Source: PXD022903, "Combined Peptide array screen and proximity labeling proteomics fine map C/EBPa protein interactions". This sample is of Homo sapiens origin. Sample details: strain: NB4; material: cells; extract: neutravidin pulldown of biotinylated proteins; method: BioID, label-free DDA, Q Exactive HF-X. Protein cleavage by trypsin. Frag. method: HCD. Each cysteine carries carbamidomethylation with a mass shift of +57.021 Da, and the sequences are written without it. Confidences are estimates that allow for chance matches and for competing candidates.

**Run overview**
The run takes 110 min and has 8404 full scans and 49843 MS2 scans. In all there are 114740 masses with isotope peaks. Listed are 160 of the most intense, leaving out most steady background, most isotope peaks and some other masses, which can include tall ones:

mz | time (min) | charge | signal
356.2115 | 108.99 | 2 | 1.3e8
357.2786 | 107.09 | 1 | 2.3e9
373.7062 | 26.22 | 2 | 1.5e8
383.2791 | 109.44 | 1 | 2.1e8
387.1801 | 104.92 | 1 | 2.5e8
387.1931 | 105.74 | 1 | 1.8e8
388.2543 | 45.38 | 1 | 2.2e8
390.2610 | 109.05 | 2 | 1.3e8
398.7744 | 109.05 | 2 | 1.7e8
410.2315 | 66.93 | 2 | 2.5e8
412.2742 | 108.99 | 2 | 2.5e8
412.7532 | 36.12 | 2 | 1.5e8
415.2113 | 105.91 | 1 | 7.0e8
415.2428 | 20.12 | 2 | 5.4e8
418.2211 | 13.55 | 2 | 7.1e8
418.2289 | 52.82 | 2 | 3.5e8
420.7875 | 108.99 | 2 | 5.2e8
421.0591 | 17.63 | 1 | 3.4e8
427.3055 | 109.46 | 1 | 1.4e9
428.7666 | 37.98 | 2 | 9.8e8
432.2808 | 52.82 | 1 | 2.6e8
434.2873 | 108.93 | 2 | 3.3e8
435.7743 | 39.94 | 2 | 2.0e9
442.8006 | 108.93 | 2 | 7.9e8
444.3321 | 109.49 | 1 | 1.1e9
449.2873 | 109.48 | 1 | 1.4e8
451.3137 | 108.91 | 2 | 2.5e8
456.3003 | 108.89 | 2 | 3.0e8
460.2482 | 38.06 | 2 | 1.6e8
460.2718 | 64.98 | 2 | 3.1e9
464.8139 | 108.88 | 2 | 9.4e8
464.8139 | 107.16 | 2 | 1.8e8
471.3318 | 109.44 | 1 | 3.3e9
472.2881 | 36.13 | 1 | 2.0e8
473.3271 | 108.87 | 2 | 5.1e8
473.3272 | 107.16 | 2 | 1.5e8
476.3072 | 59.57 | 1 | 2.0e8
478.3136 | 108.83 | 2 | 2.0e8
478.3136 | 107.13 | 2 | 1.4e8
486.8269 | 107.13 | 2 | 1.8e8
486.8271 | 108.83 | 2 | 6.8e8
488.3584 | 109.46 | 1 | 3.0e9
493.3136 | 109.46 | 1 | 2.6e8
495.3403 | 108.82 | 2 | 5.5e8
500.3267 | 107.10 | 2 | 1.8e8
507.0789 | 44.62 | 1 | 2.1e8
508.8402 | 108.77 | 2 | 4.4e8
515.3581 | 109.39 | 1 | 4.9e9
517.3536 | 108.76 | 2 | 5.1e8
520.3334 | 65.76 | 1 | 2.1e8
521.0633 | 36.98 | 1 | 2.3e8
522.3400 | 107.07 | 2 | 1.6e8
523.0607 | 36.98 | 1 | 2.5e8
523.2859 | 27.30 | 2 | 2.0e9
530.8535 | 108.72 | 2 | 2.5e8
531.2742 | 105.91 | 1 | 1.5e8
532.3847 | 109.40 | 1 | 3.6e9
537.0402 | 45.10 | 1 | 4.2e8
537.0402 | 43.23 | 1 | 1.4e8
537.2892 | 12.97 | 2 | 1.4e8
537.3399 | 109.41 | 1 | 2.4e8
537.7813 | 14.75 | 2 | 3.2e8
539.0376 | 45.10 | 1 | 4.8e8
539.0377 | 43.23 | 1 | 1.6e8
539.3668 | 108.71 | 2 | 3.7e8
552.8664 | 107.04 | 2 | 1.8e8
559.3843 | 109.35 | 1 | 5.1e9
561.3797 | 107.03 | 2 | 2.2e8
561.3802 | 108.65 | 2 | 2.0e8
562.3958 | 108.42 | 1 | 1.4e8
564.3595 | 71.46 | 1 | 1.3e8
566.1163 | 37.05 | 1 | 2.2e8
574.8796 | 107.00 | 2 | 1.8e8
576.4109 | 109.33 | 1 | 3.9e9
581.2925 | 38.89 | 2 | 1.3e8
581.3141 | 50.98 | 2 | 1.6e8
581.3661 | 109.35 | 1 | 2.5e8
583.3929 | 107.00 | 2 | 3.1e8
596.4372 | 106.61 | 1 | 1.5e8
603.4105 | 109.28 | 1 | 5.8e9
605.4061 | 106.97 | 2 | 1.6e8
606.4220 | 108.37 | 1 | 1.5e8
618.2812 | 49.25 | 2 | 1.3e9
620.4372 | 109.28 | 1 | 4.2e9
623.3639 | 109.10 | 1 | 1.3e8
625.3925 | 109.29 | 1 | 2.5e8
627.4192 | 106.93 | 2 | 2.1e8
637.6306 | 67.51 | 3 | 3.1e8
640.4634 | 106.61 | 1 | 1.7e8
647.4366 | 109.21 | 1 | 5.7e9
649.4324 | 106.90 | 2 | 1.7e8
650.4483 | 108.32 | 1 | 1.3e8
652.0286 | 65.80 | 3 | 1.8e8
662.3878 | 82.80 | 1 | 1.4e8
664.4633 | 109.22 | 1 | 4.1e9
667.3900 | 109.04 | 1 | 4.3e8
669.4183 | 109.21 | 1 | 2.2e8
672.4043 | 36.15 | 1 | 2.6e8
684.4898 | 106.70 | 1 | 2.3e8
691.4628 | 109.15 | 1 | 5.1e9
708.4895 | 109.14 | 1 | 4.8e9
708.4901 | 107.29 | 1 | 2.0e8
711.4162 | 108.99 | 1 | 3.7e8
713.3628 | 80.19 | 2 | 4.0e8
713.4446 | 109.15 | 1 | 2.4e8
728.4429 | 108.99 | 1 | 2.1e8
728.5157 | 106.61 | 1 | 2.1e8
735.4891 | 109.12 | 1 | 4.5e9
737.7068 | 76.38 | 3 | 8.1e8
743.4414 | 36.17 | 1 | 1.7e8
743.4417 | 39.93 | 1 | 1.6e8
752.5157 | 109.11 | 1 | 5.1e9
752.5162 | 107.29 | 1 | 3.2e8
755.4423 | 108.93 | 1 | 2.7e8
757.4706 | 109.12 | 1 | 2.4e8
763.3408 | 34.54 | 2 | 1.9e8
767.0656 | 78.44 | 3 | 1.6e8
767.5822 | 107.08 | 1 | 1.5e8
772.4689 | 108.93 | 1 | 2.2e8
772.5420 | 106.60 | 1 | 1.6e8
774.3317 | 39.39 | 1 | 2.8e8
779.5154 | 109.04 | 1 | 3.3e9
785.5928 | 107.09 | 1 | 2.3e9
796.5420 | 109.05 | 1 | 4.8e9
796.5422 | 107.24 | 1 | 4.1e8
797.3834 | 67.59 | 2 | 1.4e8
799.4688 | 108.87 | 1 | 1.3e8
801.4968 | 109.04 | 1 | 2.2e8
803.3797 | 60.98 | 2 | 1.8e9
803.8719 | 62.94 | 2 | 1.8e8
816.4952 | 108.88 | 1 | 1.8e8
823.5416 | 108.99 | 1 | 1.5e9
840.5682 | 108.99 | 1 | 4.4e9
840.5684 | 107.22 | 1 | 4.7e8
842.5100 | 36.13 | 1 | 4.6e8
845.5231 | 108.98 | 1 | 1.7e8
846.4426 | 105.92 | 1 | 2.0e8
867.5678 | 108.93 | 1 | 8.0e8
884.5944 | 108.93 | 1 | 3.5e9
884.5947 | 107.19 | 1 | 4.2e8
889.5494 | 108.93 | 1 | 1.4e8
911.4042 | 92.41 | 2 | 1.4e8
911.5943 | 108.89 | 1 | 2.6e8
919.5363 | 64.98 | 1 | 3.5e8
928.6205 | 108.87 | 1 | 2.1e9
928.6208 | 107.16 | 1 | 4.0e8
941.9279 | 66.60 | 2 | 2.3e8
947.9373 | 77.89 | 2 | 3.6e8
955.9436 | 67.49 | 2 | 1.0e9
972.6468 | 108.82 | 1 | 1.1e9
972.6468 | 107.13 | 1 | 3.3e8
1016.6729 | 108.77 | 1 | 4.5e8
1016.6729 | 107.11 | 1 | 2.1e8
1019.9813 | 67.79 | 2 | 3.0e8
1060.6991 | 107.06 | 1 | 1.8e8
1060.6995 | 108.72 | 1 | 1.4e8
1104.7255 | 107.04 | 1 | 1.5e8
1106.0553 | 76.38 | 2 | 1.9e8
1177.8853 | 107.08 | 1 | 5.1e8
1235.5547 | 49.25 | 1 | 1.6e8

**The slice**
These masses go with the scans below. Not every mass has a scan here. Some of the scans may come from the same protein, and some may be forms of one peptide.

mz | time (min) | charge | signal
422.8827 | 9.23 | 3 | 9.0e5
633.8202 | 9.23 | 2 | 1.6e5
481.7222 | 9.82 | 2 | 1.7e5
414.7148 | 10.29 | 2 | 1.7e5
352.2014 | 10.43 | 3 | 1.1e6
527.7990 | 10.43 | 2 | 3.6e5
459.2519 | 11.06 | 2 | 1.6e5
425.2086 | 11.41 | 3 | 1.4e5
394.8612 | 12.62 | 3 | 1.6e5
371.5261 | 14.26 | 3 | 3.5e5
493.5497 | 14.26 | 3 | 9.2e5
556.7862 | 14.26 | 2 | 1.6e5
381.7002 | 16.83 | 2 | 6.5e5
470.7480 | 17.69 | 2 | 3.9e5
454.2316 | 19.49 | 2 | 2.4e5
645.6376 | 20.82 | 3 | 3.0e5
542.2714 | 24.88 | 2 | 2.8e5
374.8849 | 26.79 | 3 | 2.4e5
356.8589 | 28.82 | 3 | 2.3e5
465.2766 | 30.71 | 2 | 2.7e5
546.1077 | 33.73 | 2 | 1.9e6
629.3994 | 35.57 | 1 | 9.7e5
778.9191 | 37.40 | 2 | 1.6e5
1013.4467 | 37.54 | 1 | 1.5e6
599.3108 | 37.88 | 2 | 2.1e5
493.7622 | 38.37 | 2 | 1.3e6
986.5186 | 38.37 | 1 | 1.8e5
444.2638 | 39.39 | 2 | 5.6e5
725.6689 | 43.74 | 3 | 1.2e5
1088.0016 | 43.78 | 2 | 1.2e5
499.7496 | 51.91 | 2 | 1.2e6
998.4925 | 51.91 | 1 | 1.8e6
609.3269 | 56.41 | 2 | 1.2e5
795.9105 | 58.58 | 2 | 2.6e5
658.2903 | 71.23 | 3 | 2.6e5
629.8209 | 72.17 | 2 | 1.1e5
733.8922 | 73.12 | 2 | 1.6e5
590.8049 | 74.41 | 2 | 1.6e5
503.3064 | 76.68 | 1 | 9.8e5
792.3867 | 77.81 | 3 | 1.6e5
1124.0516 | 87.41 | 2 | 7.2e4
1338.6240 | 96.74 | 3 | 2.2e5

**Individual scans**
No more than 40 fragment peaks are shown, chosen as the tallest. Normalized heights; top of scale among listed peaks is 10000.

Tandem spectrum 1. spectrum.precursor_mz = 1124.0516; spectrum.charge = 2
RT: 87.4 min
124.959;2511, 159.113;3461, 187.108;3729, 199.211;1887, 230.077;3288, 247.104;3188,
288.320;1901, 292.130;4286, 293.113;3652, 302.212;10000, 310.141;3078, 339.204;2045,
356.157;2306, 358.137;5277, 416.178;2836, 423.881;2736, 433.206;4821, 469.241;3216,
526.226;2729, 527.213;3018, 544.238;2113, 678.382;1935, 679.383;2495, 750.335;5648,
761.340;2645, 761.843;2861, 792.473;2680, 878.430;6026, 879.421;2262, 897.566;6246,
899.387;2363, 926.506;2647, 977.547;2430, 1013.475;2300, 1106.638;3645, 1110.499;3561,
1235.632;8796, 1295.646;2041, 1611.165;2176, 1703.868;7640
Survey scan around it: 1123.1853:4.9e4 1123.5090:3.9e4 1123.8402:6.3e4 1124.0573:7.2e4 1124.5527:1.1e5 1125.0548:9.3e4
Assignment: SVNDQPSGNLPFLKPDDIQY (0.90)
Protein: Splicing factor 3B subunit 1 (SF3B1, O75533)
Matched peaks:
159.113  a(2)
187.108  b(2)
292.130  y(2)-H2O
293.113  y(2)-NH3
310.141  y(2)
356.157  int PSGN
358.137  int NDQ
416.178  b(4)
469.241  int PSGNL
526.226  b(5)-H2O
527.213  b(5)-NH3
544.238  b(5)
750.335  y(6)
878.430  y(7)
899.387  b(9)
1235.632  y(10)
1703.868  y(15)

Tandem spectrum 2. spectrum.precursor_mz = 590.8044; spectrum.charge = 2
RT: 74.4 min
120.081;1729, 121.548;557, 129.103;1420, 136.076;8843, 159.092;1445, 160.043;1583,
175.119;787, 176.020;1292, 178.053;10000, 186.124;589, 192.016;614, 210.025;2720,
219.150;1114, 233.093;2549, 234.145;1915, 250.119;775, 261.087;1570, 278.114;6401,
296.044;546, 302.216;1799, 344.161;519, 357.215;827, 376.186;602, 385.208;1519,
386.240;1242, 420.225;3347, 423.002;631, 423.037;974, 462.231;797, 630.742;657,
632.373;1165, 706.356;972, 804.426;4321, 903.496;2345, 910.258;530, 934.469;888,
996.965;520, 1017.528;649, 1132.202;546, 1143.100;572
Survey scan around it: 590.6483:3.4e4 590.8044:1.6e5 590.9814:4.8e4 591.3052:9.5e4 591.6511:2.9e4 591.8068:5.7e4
Assignment: YNVGDLVWSK (0.99)
Protein: Histone-lysine N-methyltransferase NSD2 (NSD2, O96028)
Matched peaks:
129.103  y(1)-H2O
136.076  Imm-Y
159.092  Imm-W
234.145  y(2)
250.119  a(2)
261.087  b(2)-NH3
278.114  b(2)
385.208  int VGDL
420.225  y(3)
632.373  y(5)
804.426  y(7)
903.496  y(8)
1017.528  y(9)

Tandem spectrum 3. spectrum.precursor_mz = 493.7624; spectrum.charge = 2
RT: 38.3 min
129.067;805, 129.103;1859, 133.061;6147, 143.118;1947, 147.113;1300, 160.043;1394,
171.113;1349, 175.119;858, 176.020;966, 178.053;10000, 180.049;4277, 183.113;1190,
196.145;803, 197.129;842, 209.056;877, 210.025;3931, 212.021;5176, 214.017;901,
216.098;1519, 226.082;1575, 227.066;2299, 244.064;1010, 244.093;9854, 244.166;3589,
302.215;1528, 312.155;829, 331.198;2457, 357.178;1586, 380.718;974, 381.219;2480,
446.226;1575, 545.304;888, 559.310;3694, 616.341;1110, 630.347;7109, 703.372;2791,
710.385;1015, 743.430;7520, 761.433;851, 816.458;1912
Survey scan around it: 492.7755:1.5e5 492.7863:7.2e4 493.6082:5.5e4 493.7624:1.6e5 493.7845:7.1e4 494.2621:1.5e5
Assignment: DQLALDSPK (0.99)
Protein: Large ribosomal subunit protein eL18 (RPL18, Q07020)
Matched peaks:
129.103  y(1)-H2O
147.113  y(1)
216.098  a(2)
226.082  b(2)-H2O
227.066  b(2)-NH3
244.093  b(2)
244.166  y(2)
331.198  y(3)
357.178  b(3)
446.226  y(4)
559.310  y(5)
630.347  y(6)
743.430  y(7)

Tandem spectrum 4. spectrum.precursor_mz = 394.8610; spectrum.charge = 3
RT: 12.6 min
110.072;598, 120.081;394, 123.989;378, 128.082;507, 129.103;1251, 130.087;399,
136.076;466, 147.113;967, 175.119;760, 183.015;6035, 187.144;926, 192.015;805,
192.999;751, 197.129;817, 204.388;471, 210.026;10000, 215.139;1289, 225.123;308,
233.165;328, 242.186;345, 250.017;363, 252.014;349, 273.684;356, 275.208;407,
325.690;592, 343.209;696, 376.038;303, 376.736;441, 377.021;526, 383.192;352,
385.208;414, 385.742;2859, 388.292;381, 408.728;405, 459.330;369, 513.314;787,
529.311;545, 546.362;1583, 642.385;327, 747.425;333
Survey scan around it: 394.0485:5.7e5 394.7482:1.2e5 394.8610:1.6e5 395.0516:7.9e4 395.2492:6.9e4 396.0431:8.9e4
Assignment: SNM(ox)SPHGLPAR (0.90)
Protein: Metastasis-associated protein MTA1 (MTA1, Q13330)
Matched peaks:
110.072  Imm-H
175.119  y(1)
325.690  y(6) 2+
343.209  y(3)
408.728  y(8)-H2O 2+
513.314  y(5)
747.425  y(7)

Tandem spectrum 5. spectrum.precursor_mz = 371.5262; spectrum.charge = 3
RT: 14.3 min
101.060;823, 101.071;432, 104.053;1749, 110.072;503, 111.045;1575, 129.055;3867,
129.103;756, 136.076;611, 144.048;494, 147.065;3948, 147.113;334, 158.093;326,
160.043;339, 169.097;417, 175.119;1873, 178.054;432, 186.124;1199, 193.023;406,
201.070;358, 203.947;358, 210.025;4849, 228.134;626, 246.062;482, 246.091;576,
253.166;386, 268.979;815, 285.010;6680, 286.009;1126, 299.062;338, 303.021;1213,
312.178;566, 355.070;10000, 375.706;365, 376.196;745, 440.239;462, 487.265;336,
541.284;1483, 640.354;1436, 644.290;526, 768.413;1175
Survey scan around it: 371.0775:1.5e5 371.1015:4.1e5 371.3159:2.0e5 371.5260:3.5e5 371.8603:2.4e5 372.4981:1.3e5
Assignment: MNVQVTQHR (0.99)
Protein: Zinc finger protein 638 (ZNF638, Q14966)
Matched peaks:
101.071  Imm-Q
104.053  Imm-M
110.072  Imm-H
158.093  y(1)-NH3
175.119  y(1)
246.091  b(2)
312.178  y(2)
375.706  y(6)-H2O 2+
376.196  y(6)-NH3 2+
440.239  y(3)
541.284  y(4)
640.354  y(5)
768.413  y(6)

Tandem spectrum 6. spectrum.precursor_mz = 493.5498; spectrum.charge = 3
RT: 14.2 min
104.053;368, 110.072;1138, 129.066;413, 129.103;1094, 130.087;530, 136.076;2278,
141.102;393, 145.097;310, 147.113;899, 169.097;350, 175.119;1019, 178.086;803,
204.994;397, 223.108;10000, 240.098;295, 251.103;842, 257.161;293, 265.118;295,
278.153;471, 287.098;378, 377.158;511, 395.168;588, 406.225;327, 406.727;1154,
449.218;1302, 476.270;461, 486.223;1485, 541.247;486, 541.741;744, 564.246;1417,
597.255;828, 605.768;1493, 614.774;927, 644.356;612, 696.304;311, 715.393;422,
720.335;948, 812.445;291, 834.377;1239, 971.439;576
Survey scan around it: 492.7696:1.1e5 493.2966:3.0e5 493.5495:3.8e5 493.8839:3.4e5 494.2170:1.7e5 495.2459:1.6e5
Assignment: SYEQHNGVDGNMK (0.99)
Protein: Metastasis-associated protein MTA1 (MTA1, Q13330)
Matched peaks:
104.053  Imm-M
110.072  Imm-H
129.103  y(1)-H2O
130.087  y(1)-NH3
136.076  Imm-Y
147.113  y(1)
223.108  a(2)
251.103  b(2)
278.153  y(2)
287.098  int DGN
377.158  int EQH-H2O
395.168  int EQH
449.218  y(4)
486.223  y(9) 2+
541.247  y(10)-H2O 2+
541.741  y(10)-NH3 2+
564.246  y(5)
605.768  y(11)-H2O 2+
614.774  y(11) 2+
696.304  y(12) 2+
720.335  y(7)
834.377  y(8)
971.439  y(9)

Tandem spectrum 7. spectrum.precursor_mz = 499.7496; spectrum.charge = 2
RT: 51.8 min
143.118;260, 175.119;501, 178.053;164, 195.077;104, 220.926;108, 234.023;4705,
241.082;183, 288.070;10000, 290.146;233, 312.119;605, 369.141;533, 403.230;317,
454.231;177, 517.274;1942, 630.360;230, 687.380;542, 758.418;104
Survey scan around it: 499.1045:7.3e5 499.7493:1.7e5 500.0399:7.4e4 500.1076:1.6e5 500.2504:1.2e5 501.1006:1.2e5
Assignment: (pyro)-QEANTPVTR (0.90)
Protein: Arrestin domain-containing protein 5 (ARRDC5, A6NEK1)
Matched peaks:
175.119  y(1)
241.082  b(2)
312.119  b(3)
687.380  y(6)
758.418  y(7)

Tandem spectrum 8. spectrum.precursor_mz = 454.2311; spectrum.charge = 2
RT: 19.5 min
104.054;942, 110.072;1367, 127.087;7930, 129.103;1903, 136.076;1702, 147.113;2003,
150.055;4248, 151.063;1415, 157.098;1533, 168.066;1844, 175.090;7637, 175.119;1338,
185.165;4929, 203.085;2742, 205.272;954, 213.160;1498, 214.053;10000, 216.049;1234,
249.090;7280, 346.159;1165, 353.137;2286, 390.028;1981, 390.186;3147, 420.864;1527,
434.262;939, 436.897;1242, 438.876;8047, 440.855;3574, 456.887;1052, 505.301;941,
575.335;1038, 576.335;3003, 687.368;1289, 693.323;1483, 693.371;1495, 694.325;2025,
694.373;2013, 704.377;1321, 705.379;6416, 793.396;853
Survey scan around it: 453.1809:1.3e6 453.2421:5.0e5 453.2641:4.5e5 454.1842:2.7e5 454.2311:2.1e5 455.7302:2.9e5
Assignment: AMEAASSLK (0.99)
Protein: Histone-lysine N-methyltransferase NSD2 (NSD2, O96028)
Matched peaks:
104.054  Imm-M
129.103  y(1)-H2O
147.113  y(1)
175.090  a(2)
203.085  b(2)
434.262  y(4)
505.301  y(5)
576.335  y(6)
687.368  y(7)-H2O
705.379  y(7)

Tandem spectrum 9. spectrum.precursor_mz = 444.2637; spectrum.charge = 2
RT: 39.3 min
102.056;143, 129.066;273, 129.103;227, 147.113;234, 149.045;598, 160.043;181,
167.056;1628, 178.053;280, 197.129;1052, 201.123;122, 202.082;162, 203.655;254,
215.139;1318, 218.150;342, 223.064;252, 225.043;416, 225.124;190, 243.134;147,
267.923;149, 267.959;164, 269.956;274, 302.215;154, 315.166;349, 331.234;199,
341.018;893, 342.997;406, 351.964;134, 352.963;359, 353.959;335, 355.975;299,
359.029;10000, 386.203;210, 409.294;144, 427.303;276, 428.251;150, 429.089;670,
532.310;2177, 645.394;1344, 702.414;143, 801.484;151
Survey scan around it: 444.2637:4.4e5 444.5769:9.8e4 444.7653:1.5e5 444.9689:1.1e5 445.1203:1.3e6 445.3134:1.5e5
Assignment: EIISNLAK (0.85)
Protein: Splicing factor 3B subunit 1 (SF3B1, O75533)
Matched peaks:
102.056  a(1)
129.103  y(1)-H2O
147.113  y(1)
201.123  y(2)-NH3
215.139  a(2)
218.150  y(2)
225.124  b(2)-H2O
243.134  b(2)
315.166  int ISN
331.234  y(3)
386.203  int SNLA
428.251  y(4)-NH3
532.310  y(5)
645.394  y(6)

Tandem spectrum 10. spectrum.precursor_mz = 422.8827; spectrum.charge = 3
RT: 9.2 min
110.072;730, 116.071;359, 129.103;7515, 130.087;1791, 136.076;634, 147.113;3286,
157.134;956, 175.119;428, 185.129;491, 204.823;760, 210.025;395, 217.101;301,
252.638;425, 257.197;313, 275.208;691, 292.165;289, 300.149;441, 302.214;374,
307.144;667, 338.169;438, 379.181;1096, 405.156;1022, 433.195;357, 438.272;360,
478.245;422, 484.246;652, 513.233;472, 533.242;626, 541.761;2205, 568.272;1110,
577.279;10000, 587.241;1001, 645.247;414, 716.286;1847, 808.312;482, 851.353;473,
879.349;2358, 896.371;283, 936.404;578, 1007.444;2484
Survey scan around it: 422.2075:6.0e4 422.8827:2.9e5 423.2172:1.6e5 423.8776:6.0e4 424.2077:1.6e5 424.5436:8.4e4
Assignment: IADREDEYKK (0.99)
Protein: Splicing factor 3B subunit 1 (SF3B1, O75533)
Matched peaks:
129.103  y(1)-H2O
130.087  y(1)-NH3
136.076  Imm-Y
147.113  y(1)
157.134  a(2)
185.129  b(2)
257.197  y(2)-H2O
275.208  y(2)
292.165  int YK
438.272  y(3)
484.246  y(7) 2+
533.242  y(8)-NH3 2+
541.761  y(8) 2+
568.272  b(5)-NH3
577.279  y(9) 2+

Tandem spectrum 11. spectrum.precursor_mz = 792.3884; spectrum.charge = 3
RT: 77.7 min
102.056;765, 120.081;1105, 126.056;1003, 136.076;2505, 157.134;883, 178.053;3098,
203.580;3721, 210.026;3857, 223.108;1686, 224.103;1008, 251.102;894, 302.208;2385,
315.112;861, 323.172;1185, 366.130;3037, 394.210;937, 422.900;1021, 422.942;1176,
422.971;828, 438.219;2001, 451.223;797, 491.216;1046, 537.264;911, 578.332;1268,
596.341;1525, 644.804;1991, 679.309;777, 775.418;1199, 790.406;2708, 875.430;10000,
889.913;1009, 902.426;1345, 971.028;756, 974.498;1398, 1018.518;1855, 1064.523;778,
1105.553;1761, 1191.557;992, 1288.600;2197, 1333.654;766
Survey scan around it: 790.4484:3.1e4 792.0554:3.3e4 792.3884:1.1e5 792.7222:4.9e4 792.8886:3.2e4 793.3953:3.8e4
Assignment: ALPNSLPTEYPGCVPVCEGVSK isolated at M+1 (0.90)
Protein: DNA polymerase eta (POLH, Q9Y253)
Matched peaks:
102.056  Imm-E
136.076  Imm-Y
157.134  a(2)
315.112  int PGC
438.219  y(8) 2+
491.216  int PTEY
578.332  b(6)-H2O
596.341  b(6)
644.804  y(12) 2+
679.309  y(6)
875.430  y(8)
889.913  y(16) 2+
974.498  y(9)
1191.557  y(11)
1288.600  y(12)

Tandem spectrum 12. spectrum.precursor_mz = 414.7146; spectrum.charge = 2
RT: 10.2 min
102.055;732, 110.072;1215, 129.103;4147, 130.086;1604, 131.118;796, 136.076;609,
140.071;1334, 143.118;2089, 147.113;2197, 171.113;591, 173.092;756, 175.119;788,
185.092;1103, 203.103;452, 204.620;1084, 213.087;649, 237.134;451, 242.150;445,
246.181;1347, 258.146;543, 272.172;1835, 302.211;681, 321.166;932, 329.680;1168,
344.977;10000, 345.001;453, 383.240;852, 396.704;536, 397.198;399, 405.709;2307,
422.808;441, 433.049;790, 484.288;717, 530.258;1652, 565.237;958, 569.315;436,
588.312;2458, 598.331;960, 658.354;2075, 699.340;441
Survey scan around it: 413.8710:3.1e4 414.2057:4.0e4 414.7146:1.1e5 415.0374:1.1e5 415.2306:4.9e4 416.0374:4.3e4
Assignment: THNVTEK (0.60)
Protein: Voltage-gated inwardly rectifying potassium channel KCNH2 (KCNH2, Q12809) (or a close relative), if the peptide is right
Matched peaks:
102.055  Imm-E
110.072  Imm-H
129.103  y(1)-H2O
130.086  y(1)-NH3
147.113  y(1)
258.146  y(2)-H2O
405.709  precursor-H2O 2+

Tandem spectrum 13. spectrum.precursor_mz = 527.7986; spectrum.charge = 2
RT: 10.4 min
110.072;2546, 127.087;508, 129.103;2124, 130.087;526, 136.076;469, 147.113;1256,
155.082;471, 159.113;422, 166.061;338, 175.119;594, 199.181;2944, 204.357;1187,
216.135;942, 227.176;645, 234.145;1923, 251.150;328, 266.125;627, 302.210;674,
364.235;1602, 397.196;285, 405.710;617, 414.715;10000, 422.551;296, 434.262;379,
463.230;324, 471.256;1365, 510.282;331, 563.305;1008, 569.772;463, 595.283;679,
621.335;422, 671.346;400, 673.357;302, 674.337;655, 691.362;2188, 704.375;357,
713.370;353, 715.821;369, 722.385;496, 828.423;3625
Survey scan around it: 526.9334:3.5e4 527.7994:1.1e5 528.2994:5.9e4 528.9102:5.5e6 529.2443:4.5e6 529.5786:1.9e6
Assignment: IIHQETVSK (0.99)
Protein: Protein-L-isoaspartate O-methyltransferase domain-containing protein 2 (PCMTD2, Q9NV79)
Matched peaks:
110.072  Imm-H
129.103  y(1)-H2O
130.087  y(1)-NH3
147.113  y(1)
199.181  a(2)
216.135  y(2)-H2O
227.176  b(2)
234.145  y(2)
251.150  int IH
266.125  int HQ
364.235  b(3)
405.710  y(7)-H2O 2+
414.715  y(7) 2+
434.262  y(4)
471.256  y(8) 2+
563.305  y(5)
621.335  b(5)
673.357  y(6)-H2O
674.337  y(6)-NH3
691.362  y(6)
704.375  b(6)-H2O
722.385  b(6)
828.423  y(7)

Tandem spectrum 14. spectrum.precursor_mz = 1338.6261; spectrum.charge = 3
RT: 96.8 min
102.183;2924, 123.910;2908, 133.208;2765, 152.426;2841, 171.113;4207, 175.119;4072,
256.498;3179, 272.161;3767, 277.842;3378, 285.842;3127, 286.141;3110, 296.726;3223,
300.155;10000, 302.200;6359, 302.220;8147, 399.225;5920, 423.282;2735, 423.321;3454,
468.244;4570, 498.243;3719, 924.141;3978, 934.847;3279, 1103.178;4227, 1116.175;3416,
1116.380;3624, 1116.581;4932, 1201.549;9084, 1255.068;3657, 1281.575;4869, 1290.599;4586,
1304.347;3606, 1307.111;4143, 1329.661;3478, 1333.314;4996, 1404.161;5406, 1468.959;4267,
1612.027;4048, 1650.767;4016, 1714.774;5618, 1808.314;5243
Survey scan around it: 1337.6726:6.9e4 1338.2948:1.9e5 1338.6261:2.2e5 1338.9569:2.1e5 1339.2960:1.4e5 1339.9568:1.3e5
Assignment: LGEVSVESENYVQAVEEFQSCLN(deam)LQEQYLEAHDR (0.25) / LGEVSVESENYVQAVEEFQSCLNLQEQ(deam)YLEAHDR (0.20) / LGEVSVESENYVQAVEEFQSCLNLQ(deam)EQYLEAHDR (0.20) / LGEVSVESENYVQAVEEFQ(deam)SCLNLQEQYLEAHDR (0.15)
Protein: Nuclear autoantigenic sperm protein (NASP, P49321), if the peptide is right
Matched peaks, taking the likeliest candidate:
171.113  b(2)
175.119  y(1)
272.161  a(3)
286.141  int GEV
300.155  b(3)
399.225  b(4)
468.244  b(5)-H2O
498.243  y(4)
1255.068  y(20) 2+
1281.575  y(21)-H2O 2+
1290.599  y(21) 2+
1404.161  y(23) 2+
1808.314  y(30) 2+

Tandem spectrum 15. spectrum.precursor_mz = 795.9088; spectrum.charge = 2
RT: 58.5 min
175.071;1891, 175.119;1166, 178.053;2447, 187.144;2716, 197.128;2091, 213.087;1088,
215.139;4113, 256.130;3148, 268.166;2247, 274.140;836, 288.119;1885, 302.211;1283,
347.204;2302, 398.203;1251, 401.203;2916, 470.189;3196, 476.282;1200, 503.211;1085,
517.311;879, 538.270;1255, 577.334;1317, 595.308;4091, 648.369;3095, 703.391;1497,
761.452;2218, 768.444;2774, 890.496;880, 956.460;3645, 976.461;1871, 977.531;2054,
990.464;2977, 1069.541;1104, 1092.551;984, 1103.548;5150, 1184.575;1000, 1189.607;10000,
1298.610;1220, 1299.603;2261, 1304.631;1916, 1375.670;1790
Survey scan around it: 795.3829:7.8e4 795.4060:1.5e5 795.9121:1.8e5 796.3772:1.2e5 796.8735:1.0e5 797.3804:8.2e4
Assignment: no confident match

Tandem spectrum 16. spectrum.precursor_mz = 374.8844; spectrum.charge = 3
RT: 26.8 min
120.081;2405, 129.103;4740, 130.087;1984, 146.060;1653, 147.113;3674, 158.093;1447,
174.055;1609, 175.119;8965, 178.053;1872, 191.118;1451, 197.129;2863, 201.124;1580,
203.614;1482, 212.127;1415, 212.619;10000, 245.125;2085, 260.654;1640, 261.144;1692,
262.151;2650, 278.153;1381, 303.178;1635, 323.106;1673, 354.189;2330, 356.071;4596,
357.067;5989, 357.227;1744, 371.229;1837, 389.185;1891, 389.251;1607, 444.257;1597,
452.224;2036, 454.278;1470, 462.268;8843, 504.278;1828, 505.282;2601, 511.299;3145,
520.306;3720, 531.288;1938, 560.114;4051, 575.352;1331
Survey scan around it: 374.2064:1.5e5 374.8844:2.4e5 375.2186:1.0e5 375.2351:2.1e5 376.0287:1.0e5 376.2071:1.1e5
Assignment: unknown

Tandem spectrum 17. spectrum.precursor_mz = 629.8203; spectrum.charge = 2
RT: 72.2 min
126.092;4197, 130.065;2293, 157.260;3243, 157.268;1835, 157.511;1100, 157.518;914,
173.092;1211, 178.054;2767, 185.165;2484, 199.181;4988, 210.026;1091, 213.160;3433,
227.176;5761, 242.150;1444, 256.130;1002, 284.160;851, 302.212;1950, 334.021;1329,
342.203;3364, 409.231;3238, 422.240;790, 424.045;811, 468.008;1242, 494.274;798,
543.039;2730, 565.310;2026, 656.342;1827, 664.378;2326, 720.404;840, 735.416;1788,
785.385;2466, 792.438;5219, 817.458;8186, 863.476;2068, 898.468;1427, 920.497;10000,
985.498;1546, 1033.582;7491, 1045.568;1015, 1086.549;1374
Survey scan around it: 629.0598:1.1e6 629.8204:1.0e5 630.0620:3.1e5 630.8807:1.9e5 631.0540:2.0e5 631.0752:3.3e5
Assignment: ATTSLESFFQK (0.90)
Protein: DNA polymerase eta (POLH, Q9Y253)
Matched peaks:
173.092  b(2)
256.130  b(3)-H2O
422.240  y(3)
656.342  y(5)
785.385  y(6)
898.468  y(7)
985.498  y(8)
1086.549  y(9)
Likely co-fragmented peptide: LLLGAGAVAYGVR [z=2] - b(2) 227.176, y(4) 494.274, y(5) 565.310, y(6) 664.378, y(7) 735.416, y(8) 792.438, y(9) 863.476, y(10) 920.497, y(11) 1033.582

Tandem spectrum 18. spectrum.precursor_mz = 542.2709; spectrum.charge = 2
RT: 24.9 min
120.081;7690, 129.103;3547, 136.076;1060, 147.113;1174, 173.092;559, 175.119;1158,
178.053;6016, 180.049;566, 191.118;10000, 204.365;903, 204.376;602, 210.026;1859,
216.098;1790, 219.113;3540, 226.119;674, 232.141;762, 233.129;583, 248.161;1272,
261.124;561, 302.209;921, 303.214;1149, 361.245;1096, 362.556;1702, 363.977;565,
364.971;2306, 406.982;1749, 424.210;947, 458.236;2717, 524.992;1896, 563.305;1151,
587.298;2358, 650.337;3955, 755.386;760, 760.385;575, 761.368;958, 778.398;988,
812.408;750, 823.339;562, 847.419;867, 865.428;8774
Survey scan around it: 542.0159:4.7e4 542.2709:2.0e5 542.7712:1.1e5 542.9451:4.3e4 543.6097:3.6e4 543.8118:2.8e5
Assignment: AFSQSSDLTK (0.99)
Protein: Zinc finger protein with KRAB and SCAN domains 1 (ZKSCAN1, P17029)
Matched peaks:
120.081  Imm-F
129.103  y(1)-H2O
147.113  y(1)
191.118  a(2)
216.098  int SQ
219.113  b(2)
248.161  y(2)
361.245  y(3)
424.210  y(8)-H2O 2+
563.305  y(5)
650.337  y(6)
760.385  y(7)-H2O
761.368  y(7)-NH3
778.398  y(7)
847.419  y(8)-H2O
865.428  y(8)

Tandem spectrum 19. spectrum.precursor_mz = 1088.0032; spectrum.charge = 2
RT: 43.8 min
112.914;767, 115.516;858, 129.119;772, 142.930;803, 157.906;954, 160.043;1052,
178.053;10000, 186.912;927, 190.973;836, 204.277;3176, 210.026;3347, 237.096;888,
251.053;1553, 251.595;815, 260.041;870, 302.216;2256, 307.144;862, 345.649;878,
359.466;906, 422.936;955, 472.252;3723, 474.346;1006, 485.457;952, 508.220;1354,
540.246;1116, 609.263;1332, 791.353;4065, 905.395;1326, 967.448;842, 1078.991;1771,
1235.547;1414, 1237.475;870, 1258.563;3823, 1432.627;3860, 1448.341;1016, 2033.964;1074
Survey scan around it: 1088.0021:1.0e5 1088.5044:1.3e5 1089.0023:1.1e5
Assignment: QLNNSSVSSPQQNPWSNCK (0.90)
Protein: DNA polymerase eta (POLH, Q9Y253)
Matched peaks:
307.144  y(2)
508.220  y(4)
540.246  b(5)-NH3
791.353  y(6)
905.395  y(7)
1078.991  precursor-H2O 2+
1258.563  y(10)
1432.627  y(12)

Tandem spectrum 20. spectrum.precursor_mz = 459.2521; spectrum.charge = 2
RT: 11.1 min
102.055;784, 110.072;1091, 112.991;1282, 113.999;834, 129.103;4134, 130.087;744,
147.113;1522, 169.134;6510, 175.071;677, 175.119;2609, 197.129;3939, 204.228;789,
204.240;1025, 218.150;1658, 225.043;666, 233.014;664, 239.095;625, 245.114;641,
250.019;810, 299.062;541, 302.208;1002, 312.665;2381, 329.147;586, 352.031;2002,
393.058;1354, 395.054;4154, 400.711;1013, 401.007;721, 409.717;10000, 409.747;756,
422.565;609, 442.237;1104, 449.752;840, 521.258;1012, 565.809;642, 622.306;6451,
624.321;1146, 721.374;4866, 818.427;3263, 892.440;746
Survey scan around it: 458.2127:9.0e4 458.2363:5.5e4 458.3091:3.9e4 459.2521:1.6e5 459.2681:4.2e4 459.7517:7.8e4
Assignment: VPVTSSEAK (0.99)
Protein: DNA polymerase eta (POLH, Q9Y253)
Matched peaks:
102.055  Imm-E
129.103  y(1)-H2O
130.087  y(1)-NH3
147.113  y(1)
169.134  a(2)
175.071  int SS
197.129  b(2)
218.150  y(2)
400.711  y(8)-H2O 2+
409.717  y(8) 2+
521.258  y(5)
622.306  y(6)
721.374  y(7)
818.427  y(8)

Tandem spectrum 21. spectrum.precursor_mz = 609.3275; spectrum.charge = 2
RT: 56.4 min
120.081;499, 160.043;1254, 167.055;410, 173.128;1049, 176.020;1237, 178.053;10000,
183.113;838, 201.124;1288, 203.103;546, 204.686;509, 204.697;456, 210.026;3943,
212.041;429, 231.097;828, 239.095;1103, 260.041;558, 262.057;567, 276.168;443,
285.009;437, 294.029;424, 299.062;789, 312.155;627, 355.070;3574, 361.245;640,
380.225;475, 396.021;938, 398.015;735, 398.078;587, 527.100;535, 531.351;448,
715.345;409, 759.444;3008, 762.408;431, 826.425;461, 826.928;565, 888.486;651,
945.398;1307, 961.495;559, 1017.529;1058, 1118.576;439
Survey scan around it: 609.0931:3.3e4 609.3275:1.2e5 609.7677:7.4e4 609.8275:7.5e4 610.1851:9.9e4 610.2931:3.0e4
Assignment: VTEEPMGITLK (0.99)
Protein: 55 kDa erythrocyte membrane protein (MPP1, Q00013)
Matched peaks:
173.128  a(2)
183.113  b(2)-H2O
201.124  b(2)
312.155  b(3)-H2O
361.245  y(3)
380.225  y(7) 2+
531.351  y(5)
759.444  y(7)
888.486  y(8)
1017.529  y(9)
1118.576  y(10)

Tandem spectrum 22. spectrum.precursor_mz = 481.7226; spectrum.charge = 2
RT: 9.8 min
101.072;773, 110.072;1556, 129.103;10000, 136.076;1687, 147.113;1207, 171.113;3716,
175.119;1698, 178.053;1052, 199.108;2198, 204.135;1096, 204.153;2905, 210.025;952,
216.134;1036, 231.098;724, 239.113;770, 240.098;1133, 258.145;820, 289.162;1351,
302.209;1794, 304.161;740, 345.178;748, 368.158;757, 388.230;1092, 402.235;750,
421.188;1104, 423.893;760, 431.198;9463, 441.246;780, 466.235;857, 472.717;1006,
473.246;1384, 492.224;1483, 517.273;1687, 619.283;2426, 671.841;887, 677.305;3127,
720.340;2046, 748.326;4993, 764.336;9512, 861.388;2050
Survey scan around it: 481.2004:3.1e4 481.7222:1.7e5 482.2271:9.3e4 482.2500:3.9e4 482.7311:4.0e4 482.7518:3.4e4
Assignment: TPSCEVNR (0.99)
Protein: Histone-lysine N-methyltransferase NSD2 (NSD2, O96028)
Matched peaks:
171.113  a(2)
175.119  y(1)
199.108  b(2)
258.145  a(3)
289.162  y(2)
388.230  y(3)
431.198  y(7) 2+
472.717  precursor-H2O 2+
517.273  y(4)
677.305  y(5)
764.336  y(6)
861.388  y(7)

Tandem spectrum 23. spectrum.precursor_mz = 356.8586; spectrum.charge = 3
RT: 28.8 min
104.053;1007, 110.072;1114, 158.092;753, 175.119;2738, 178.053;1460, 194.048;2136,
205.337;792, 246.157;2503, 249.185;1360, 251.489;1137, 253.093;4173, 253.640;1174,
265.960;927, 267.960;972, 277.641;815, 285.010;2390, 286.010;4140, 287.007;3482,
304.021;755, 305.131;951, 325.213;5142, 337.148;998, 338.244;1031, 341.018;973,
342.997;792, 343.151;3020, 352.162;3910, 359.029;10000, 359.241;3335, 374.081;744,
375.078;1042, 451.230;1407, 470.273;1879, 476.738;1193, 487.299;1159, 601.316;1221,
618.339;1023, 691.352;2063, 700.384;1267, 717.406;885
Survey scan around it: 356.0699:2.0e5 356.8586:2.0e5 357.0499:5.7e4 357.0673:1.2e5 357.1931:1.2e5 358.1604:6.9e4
Assignment: VDHVMQLAR (0.99)
Protein: ATP-binding cassette sub-family B member 10, mitochondrial (ABCB10, Q9NRK6)
Matched peaks:
104.053  Imm-M
110.072  Imm-H
158.092  y(1)-NH3
175.119  y(1)
246.157  y(2)
352.162  b(3)
359.241  y(3)
451.230  b(4)
470.273  y(4)-NH3
476.738  y(8)-NH3 2+
487.299  y(4)
601.316  y(5)-NH3
618.339  y(5)
700.384  y(6)-NH3
717.406  y(6)

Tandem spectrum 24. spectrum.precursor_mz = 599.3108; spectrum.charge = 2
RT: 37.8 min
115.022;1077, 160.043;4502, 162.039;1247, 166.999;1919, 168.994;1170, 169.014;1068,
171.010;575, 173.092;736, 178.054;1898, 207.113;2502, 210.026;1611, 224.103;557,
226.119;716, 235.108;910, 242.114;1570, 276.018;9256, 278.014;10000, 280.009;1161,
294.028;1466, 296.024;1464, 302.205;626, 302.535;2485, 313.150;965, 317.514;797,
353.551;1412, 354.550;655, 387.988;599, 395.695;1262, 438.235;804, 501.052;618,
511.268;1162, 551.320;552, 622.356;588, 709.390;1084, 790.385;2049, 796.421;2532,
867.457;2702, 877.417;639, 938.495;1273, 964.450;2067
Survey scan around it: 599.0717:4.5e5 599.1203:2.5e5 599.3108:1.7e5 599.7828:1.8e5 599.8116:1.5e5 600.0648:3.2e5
Assignment: ASTAASSALGFSK (0.99)
Protein: Histone-lysine N-methyltransferase NSD2 (NSD2, O96028)
Matched peaks:
242.114  b(3)-H2O
313.150  b(4)-H2O
438.235  y(4)
511.268  y(11)-H2O 2+
551.320  y(5)
622.356  y(6)
709.390  y(7)
796.421  y(8)
867.457  y(9)
938.495  y(10)

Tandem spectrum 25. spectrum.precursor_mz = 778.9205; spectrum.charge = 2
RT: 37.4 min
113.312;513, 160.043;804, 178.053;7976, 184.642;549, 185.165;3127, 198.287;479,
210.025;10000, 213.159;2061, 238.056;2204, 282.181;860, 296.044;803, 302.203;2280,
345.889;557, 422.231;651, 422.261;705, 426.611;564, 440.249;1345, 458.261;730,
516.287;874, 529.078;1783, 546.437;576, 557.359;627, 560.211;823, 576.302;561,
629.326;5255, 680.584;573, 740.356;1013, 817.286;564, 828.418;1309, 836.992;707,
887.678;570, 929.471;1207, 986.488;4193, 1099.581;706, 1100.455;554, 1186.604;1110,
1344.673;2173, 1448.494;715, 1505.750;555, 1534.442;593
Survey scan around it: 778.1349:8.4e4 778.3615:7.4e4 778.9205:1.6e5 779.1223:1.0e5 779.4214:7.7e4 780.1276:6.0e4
Assignment: VISASLGTAQPQQEK (0.99)
Protein: BRD4-interacting chromatin-remodeling complex-associated protein-like (BICRAL, Q6AI39)
Matched peaks:
185.165  a(2)
213.159  b(2)
282.181  b(3)-H2O
440.249  b(5)-H2O
458.261  b(5)
629.326  y(5)
740.356  y(6)-NH3
828.418  y(7)
929.471  y(8)
986.488  y(9)
1099.581  y(10)
1186.604  y(11)
1344.673  y(13)

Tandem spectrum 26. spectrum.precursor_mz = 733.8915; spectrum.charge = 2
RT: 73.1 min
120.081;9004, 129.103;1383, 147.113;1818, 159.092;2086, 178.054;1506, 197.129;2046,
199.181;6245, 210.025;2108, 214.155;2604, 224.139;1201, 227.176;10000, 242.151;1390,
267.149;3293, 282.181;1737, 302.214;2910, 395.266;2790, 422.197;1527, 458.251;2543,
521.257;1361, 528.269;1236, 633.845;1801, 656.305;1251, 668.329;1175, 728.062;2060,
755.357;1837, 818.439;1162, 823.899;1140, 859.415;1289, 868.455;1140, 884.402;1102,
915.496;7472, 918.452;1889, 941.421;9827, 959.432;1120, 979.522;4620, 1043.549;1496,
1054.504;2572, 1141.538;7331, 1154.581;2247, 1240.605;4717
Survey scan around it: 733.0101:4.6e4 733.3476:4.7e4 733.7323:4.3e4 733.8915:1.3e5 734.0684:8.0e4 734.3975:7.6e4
Assignment: ILVSIGESFGTSEK (0.99)
Protein: Retinoblastoma-associated protein (RB1, P06400)
Matched peaks:
120.081  Imm-F
129.103  y(1)-H2O
147.113  y(1)
199.181  a(2)
227.176  b(2)
395.266  b(4)-H2O
521.257  y(5)
668.329  y(6)
755.357  y(7)
884.402  y(8)
941.421  y(9)
1054.504  y(10)
1141.538  y(11)
1240.605  y(12)

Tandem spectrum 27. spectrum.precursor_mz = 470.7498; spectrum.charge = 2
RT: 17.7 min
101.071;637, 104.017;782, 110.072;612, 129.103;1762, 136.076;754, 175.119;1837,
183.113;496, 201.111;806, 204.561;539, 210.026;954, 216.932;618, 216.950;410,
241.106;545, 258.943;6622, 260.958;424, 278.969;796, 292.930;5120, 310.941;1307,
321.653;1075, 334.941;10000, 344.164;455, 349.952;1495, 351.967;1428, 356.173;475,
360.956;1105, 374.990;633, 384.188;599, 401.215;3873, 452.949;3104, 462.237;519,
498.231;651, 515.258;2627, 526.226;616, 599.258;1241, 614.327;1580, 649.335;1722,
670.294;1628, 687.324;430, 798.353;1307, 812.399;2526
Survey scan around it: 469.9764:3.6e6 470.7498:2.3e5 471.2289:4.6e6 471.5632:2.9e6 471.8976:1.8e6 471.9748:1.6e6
Assignment: KYMETLR (0.90)
Protein: Deoxynucleotidyltransferase terminal-interacting protein 1 (DNTTIP1, Q9H147)
Matched peaks:
136.076  Imm-Y
175.119  y(1)
462.237  precursor-NH3 2+
649.335  y(5)
812.399  y(6)
Likely co-fragmented peptide: AFHNEAQVNPER [z=3] - b(3) 356.173, y(3) 401.215, y(4) 515.258, b(5) 599.258, y(5) 614.327, b(6) 670.294, b(7) 798.353

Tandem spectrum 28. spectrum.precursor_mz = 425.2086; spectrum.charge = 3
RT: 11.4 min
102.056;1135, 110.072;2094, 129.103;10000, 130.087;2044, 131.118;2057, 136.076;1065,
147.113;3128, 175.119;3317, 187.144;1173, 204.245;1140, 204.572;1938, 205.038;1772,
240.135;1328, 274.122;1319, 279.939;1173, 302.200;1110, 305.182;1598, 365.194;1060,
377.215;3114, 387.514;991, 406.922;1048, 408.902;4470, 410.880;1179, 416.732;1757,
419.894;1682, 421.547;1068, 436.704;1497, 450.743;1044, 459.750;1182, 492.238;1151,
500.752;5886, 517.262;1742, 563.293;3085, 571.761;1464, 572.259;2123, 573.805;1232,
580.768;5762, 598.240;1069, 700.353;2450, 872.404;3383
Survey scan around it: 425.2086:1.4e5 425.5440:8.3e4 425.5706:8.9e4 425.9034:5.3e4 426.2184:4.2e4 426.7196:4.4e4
Assignment: ICKGDHWTTR (0.99)
Protein: Eukaryotic translation initiation factor 3 subunit G (EIF3G, O75821)
Matched peaks:
110.072  Imm-H
175.119  y(1)
274.122  b(2)
377.215  y(3)
387.514  y(9) 3+
436.704  y(7) 2+
492.238  y(8)-NH3 2+
500.752  y(8) 2+
563.293  y(4)
571.761  y(9)-H2O 2+
572.259  y(9)-NH3 2+
580.768  y(9) 2+
700.353  y(5)
872.404  y(7)

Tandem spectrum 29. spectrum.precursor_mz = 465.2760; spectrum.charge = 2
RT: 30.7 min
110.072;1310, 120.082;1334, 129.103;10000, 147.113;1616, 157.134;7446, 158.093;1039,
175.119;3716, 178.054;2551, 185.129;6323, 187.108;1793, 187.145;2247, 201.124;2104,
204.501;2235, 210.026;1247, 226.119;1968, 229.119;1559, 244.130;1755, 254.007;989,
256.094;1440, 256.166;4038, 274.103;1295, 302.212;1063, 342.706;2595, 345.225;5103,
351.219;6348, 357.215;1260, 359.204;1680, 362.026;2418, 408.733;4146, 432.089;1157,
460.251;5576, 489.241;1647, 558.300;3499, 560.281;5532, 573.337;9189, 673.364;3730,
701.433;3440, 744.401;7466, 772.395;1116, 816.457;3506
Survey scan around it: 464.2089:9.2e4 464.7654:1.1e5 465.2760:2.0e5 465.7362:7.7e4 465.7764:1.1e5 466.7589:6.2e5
Assignment: LDKLDGLR (0.99)
Protein: YLP motif-containing protein 1 (YLPM1, P49750)
Matched peaks:
158.093  y(1)-NH3
175.119  y(1)
201.124  a(2)
229.119  b(2)
342.706  y(6)-NH3 2+
345.225  y(3)
351.219  y(6) 2+
357.215  b(3)
408.733  y(7) 2+
460.251  y(4)
573.337  y(5)
701.433  y(6)
816.457  y(7)

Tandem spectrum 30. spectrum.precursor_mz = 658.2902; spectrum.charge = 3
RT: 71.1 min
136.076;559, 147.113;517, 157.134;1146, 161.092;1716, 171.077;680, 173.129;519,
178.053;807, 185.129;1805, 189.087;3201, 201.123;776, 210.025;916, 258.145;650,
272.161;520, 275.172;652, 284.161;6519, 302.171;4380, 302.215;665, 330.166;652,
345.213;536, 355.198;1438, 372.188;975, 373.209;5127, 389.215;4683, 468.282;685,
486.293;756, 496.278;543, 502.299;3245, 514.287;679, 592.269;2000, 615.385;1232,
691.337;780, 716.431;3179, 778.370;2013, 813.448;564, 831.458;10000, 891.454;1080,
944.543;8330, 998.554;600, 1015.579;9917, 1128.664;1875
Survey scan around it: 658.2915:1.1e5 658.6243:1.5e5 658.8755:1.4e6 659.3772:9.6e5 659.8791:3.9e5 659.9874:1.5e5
Assignment: DSSTCPGDYVLSVSENSR (0.60)
Protein: Crk-like protein (CRKL, P46109), if the peptide is right
Matched peaks:
136.076  Imm-Y
592.269  y(5)
691.337  y(6)
778.370  y(7)
891.454  y(8)
Likely co-fragmented peptide: TSIAIDTIINQK [z=2] - y(1) 147.113, b(2) 189.087, y(2) 275.172, b(3) 302.171, b(4) 373.209, y(3) 389.215, b(5) 486.293, y(4) 502.299, y(5) 615.385, y(6) 716.431, y(7) 831.458, y(8) 944.543, y(9) 1015.579, y(10) 1128.664

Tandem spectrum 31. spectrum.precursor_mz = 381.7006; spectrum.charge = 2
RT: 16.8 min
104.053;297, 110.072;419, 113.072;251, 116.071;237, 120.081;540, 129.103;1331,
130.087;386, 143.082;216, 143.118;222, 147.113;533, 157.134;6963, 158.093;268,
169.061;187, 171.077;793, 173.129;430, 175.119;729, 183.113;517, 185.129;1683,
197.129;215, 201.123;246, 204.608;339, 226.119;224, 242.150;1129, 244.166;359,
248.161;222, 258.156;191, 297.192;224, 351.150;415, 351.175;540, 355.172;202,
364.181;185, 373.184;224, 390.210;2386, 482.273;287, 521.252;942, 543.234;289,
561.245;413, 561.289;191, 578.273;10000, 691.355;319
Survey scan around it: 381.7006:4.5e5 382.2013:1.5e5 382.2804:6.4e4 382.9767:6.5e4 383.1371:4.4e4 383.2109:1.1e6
Assignment: ALGMGGTR (0.99)
Protein: Deoxynucleotidyltransferase terminal-interacting protein 1 (DNTTIP1, Q9H147)
Matched peaks:
104.053  Imm-M
157.134  a(2)
158.093  y(1)-NH3
175.119  y(1)
185.129  b(2)
242.150  b(3)
258.156  y(2)-H2O
390.210  y(4)
521.252  y(5)
561.245  y(6)-NH3
578.273  y(6)
691.355  y(7)

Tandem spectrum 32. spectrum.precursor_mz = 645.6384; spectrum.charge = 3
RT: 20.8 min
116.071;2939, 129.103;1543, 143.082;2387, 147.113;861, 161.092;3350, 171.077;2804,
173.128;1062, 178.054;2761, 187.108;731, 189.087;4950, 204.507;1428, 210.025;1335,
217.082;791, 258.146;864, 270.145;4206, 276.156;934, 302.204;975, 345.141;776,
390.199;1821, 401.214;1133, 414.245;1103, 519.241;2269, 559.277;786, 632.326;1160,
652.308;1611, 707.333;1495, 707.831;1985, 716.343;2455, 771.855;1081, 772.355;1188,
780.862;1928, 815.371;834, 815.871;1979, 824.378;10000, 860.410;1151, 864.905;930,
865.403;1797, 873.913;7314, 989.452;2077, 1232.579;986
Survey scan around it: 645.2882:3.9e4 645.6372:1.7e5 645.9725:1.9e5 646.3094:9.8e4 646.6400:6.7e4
Assignment: STVSEQADKENNLENEK (0.99)
Protein: Shugoshin 2 (SGO2, Q562F6)
Matched peaks:
129.103  y(1)-H2O
147.113  y(1)
161.092  a(2)
171.077  b(2)-H2O
187.108  int VS
189.087  b(2)
217.082  int SE
258.146  y(2)-H2O
270.145  b(3)-H2O
276.156  y(2)
345.141  int SEQ
390.199  y(3)
519.241  y(4)
559.277  y(9) 2+
632.326  y(5)
652.308  y(11) 2+
707.333  y(12)-H2O 2+
707.831  y(12)-NH3 2+
716.343  y(12) 2+
771.855  y(13)-H2O 2+
772.355  y(13)-NH3 2+
780.862  y(13) 2+
815.371  y(14)-H2O 2+
815.871  y(14)-NH3 2+
824.378  y(14) 2+
860.410  y(7)
864.905  y(15)-H2O 2+
865.403  y(15)-NH3 2+
873.913  y(15) 2+
989.452  y(8)
1232.579  y(10)

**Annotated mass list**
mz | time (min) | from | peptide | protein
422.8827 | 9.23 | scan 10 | IADREDEYKK | SF3B1
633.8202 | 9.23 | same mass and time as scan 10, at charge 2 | IADREDEYKK | SF3B1
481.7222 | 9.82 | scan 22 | TPSCEVNR | NSD2
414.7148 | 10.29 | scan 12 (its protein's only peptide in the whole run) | THNVTEK (uncertain) | KCNH2 (or a close relative), if the peptide is right (rests on one peptide)
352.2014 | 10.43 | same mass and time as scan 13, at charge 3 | IIHQETVSK | PCMTD2
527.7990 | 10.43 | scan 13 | IIHQETVSK | PCMTD2
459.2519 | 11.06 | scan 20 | VPVTSSEAK | POLH
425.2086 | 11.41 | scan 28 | ICKGDHWTTR | EIF3G
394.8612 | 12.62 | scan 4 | SNM(ox)SPHGLPAR | MTA1
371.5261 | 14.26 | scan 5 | MNVQVTQHR | ZNF638
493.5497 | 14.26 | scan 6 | SYEQHNGVDGNMK | MTA1
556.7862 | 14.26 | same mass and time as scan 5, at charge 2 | MNVQVTQHR | ZNF638
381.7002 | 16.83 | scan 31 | ALGMGGTR | DNTTIP1
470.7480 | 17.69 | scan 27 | KYMETLR | DNTTIP1
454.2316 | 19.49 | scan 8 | AMEAASSLK | NSD2
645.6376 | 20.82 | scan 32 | STVSEQADKENNLENEK | SGO2
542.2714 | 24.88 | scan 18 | AFSQSSDLTK | ZKSCAN1
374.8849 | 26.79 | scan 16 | unknown | -
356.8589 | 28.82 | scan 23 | VDHVMQLAR | ABCB10
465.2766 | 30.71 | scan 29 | LDKLDGLR | YLPM1
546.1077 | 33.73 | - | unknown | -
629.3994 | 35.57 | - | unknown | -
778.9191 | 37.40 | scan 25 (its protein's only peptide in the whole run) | VISASLGTAQPQQEK | BICRAL (rests on one peptide)
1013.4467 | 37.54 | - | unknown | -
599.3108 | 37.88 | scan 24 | ASTAASSALGFSK | NSD2
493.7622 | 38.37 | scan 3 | DQLALDSPK | RPL18
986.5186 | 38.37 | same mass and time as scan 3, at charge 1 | DQLALDSPK | RPL18
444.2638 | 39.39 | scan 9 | EIISNLAK | SF3B1
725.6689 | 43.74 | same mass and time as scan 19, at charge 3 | QLNNSSVSSPQQNPWSNCK | POLH
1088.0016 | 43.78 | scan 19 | QLNNSSVSSPQQNPWSNCK | POLH
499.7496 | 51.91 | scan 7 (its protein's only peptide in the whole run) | (pyro)-QEANTPVTR | ARRDC5 (rests on one peptide)
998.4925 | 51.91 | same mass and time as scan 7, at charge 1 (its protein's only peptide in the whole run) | (pyro)-QEANTPVTR | ARRDC5 (rests on one peptide)
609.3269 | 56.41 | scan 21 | VTEEPMGITLK | MPP1
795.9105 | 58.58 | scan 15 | unknown | -
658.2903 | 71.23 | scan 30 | DSSTCPGDYVLSVSENSR (uncertain) | CRKL, if the peptide is right
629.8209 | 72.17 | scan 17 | ATTSLESFFQK | POLH
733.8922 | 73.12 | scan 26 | ILVSIGESFGTSEK | RB1
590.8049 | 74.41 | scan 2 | YNVGDLVWSK | NSD2
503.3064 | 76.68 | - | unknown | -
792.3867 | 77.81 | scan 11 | ALPNSLPTEYPGCVPVCEGVSK isolated at M+1 | POLH
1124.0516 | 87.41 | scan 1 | SVNDQPSGNLPFLKPDDIQY | SF3B1
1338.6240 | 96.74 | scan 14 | LGEVSVESENYVQAVEEFQSCLN(deam)LQEQYLEAHDR (only a guess) | NASP, if the peptide is right

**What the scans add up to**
- Scans 1, 9 and 10: 3 peptides of Splicing factor 3B subunit 1 (SF3B1, O75533). These scans cover residues 112-121, 455-474 and 595-602 of its 1304 residues.
- Scans 2, 8, 22 and 24: 4 peptides of Histone-lysine N-methyltransferase NSD2 (NSD2, O96028). These scans cover residues 35-42, 220-229, 574-582 and 603-615 of its 1365 residues.
- Scans 4 and 6: 2 peptides of Metastasis-associated protein MTA1 (MTA1, Q13330). These scans cover residues 446-456 and 584-596 of its 715 residues.
- Scans 11, 17, 19 and 20: 4 peptides of DNA polymerase eta (POLH, Q9Y253). These scans cover residues 454-462, 476-486 and 543-583 of its 713 residues.
- Scans 27 and 31: 2 peptides of Deoxynucleotidyltransferase terminal-interacting protein 1 (DNTTIP1, Q9H147). These scans cover residues 222-229 and 309-315 of its 329 residues.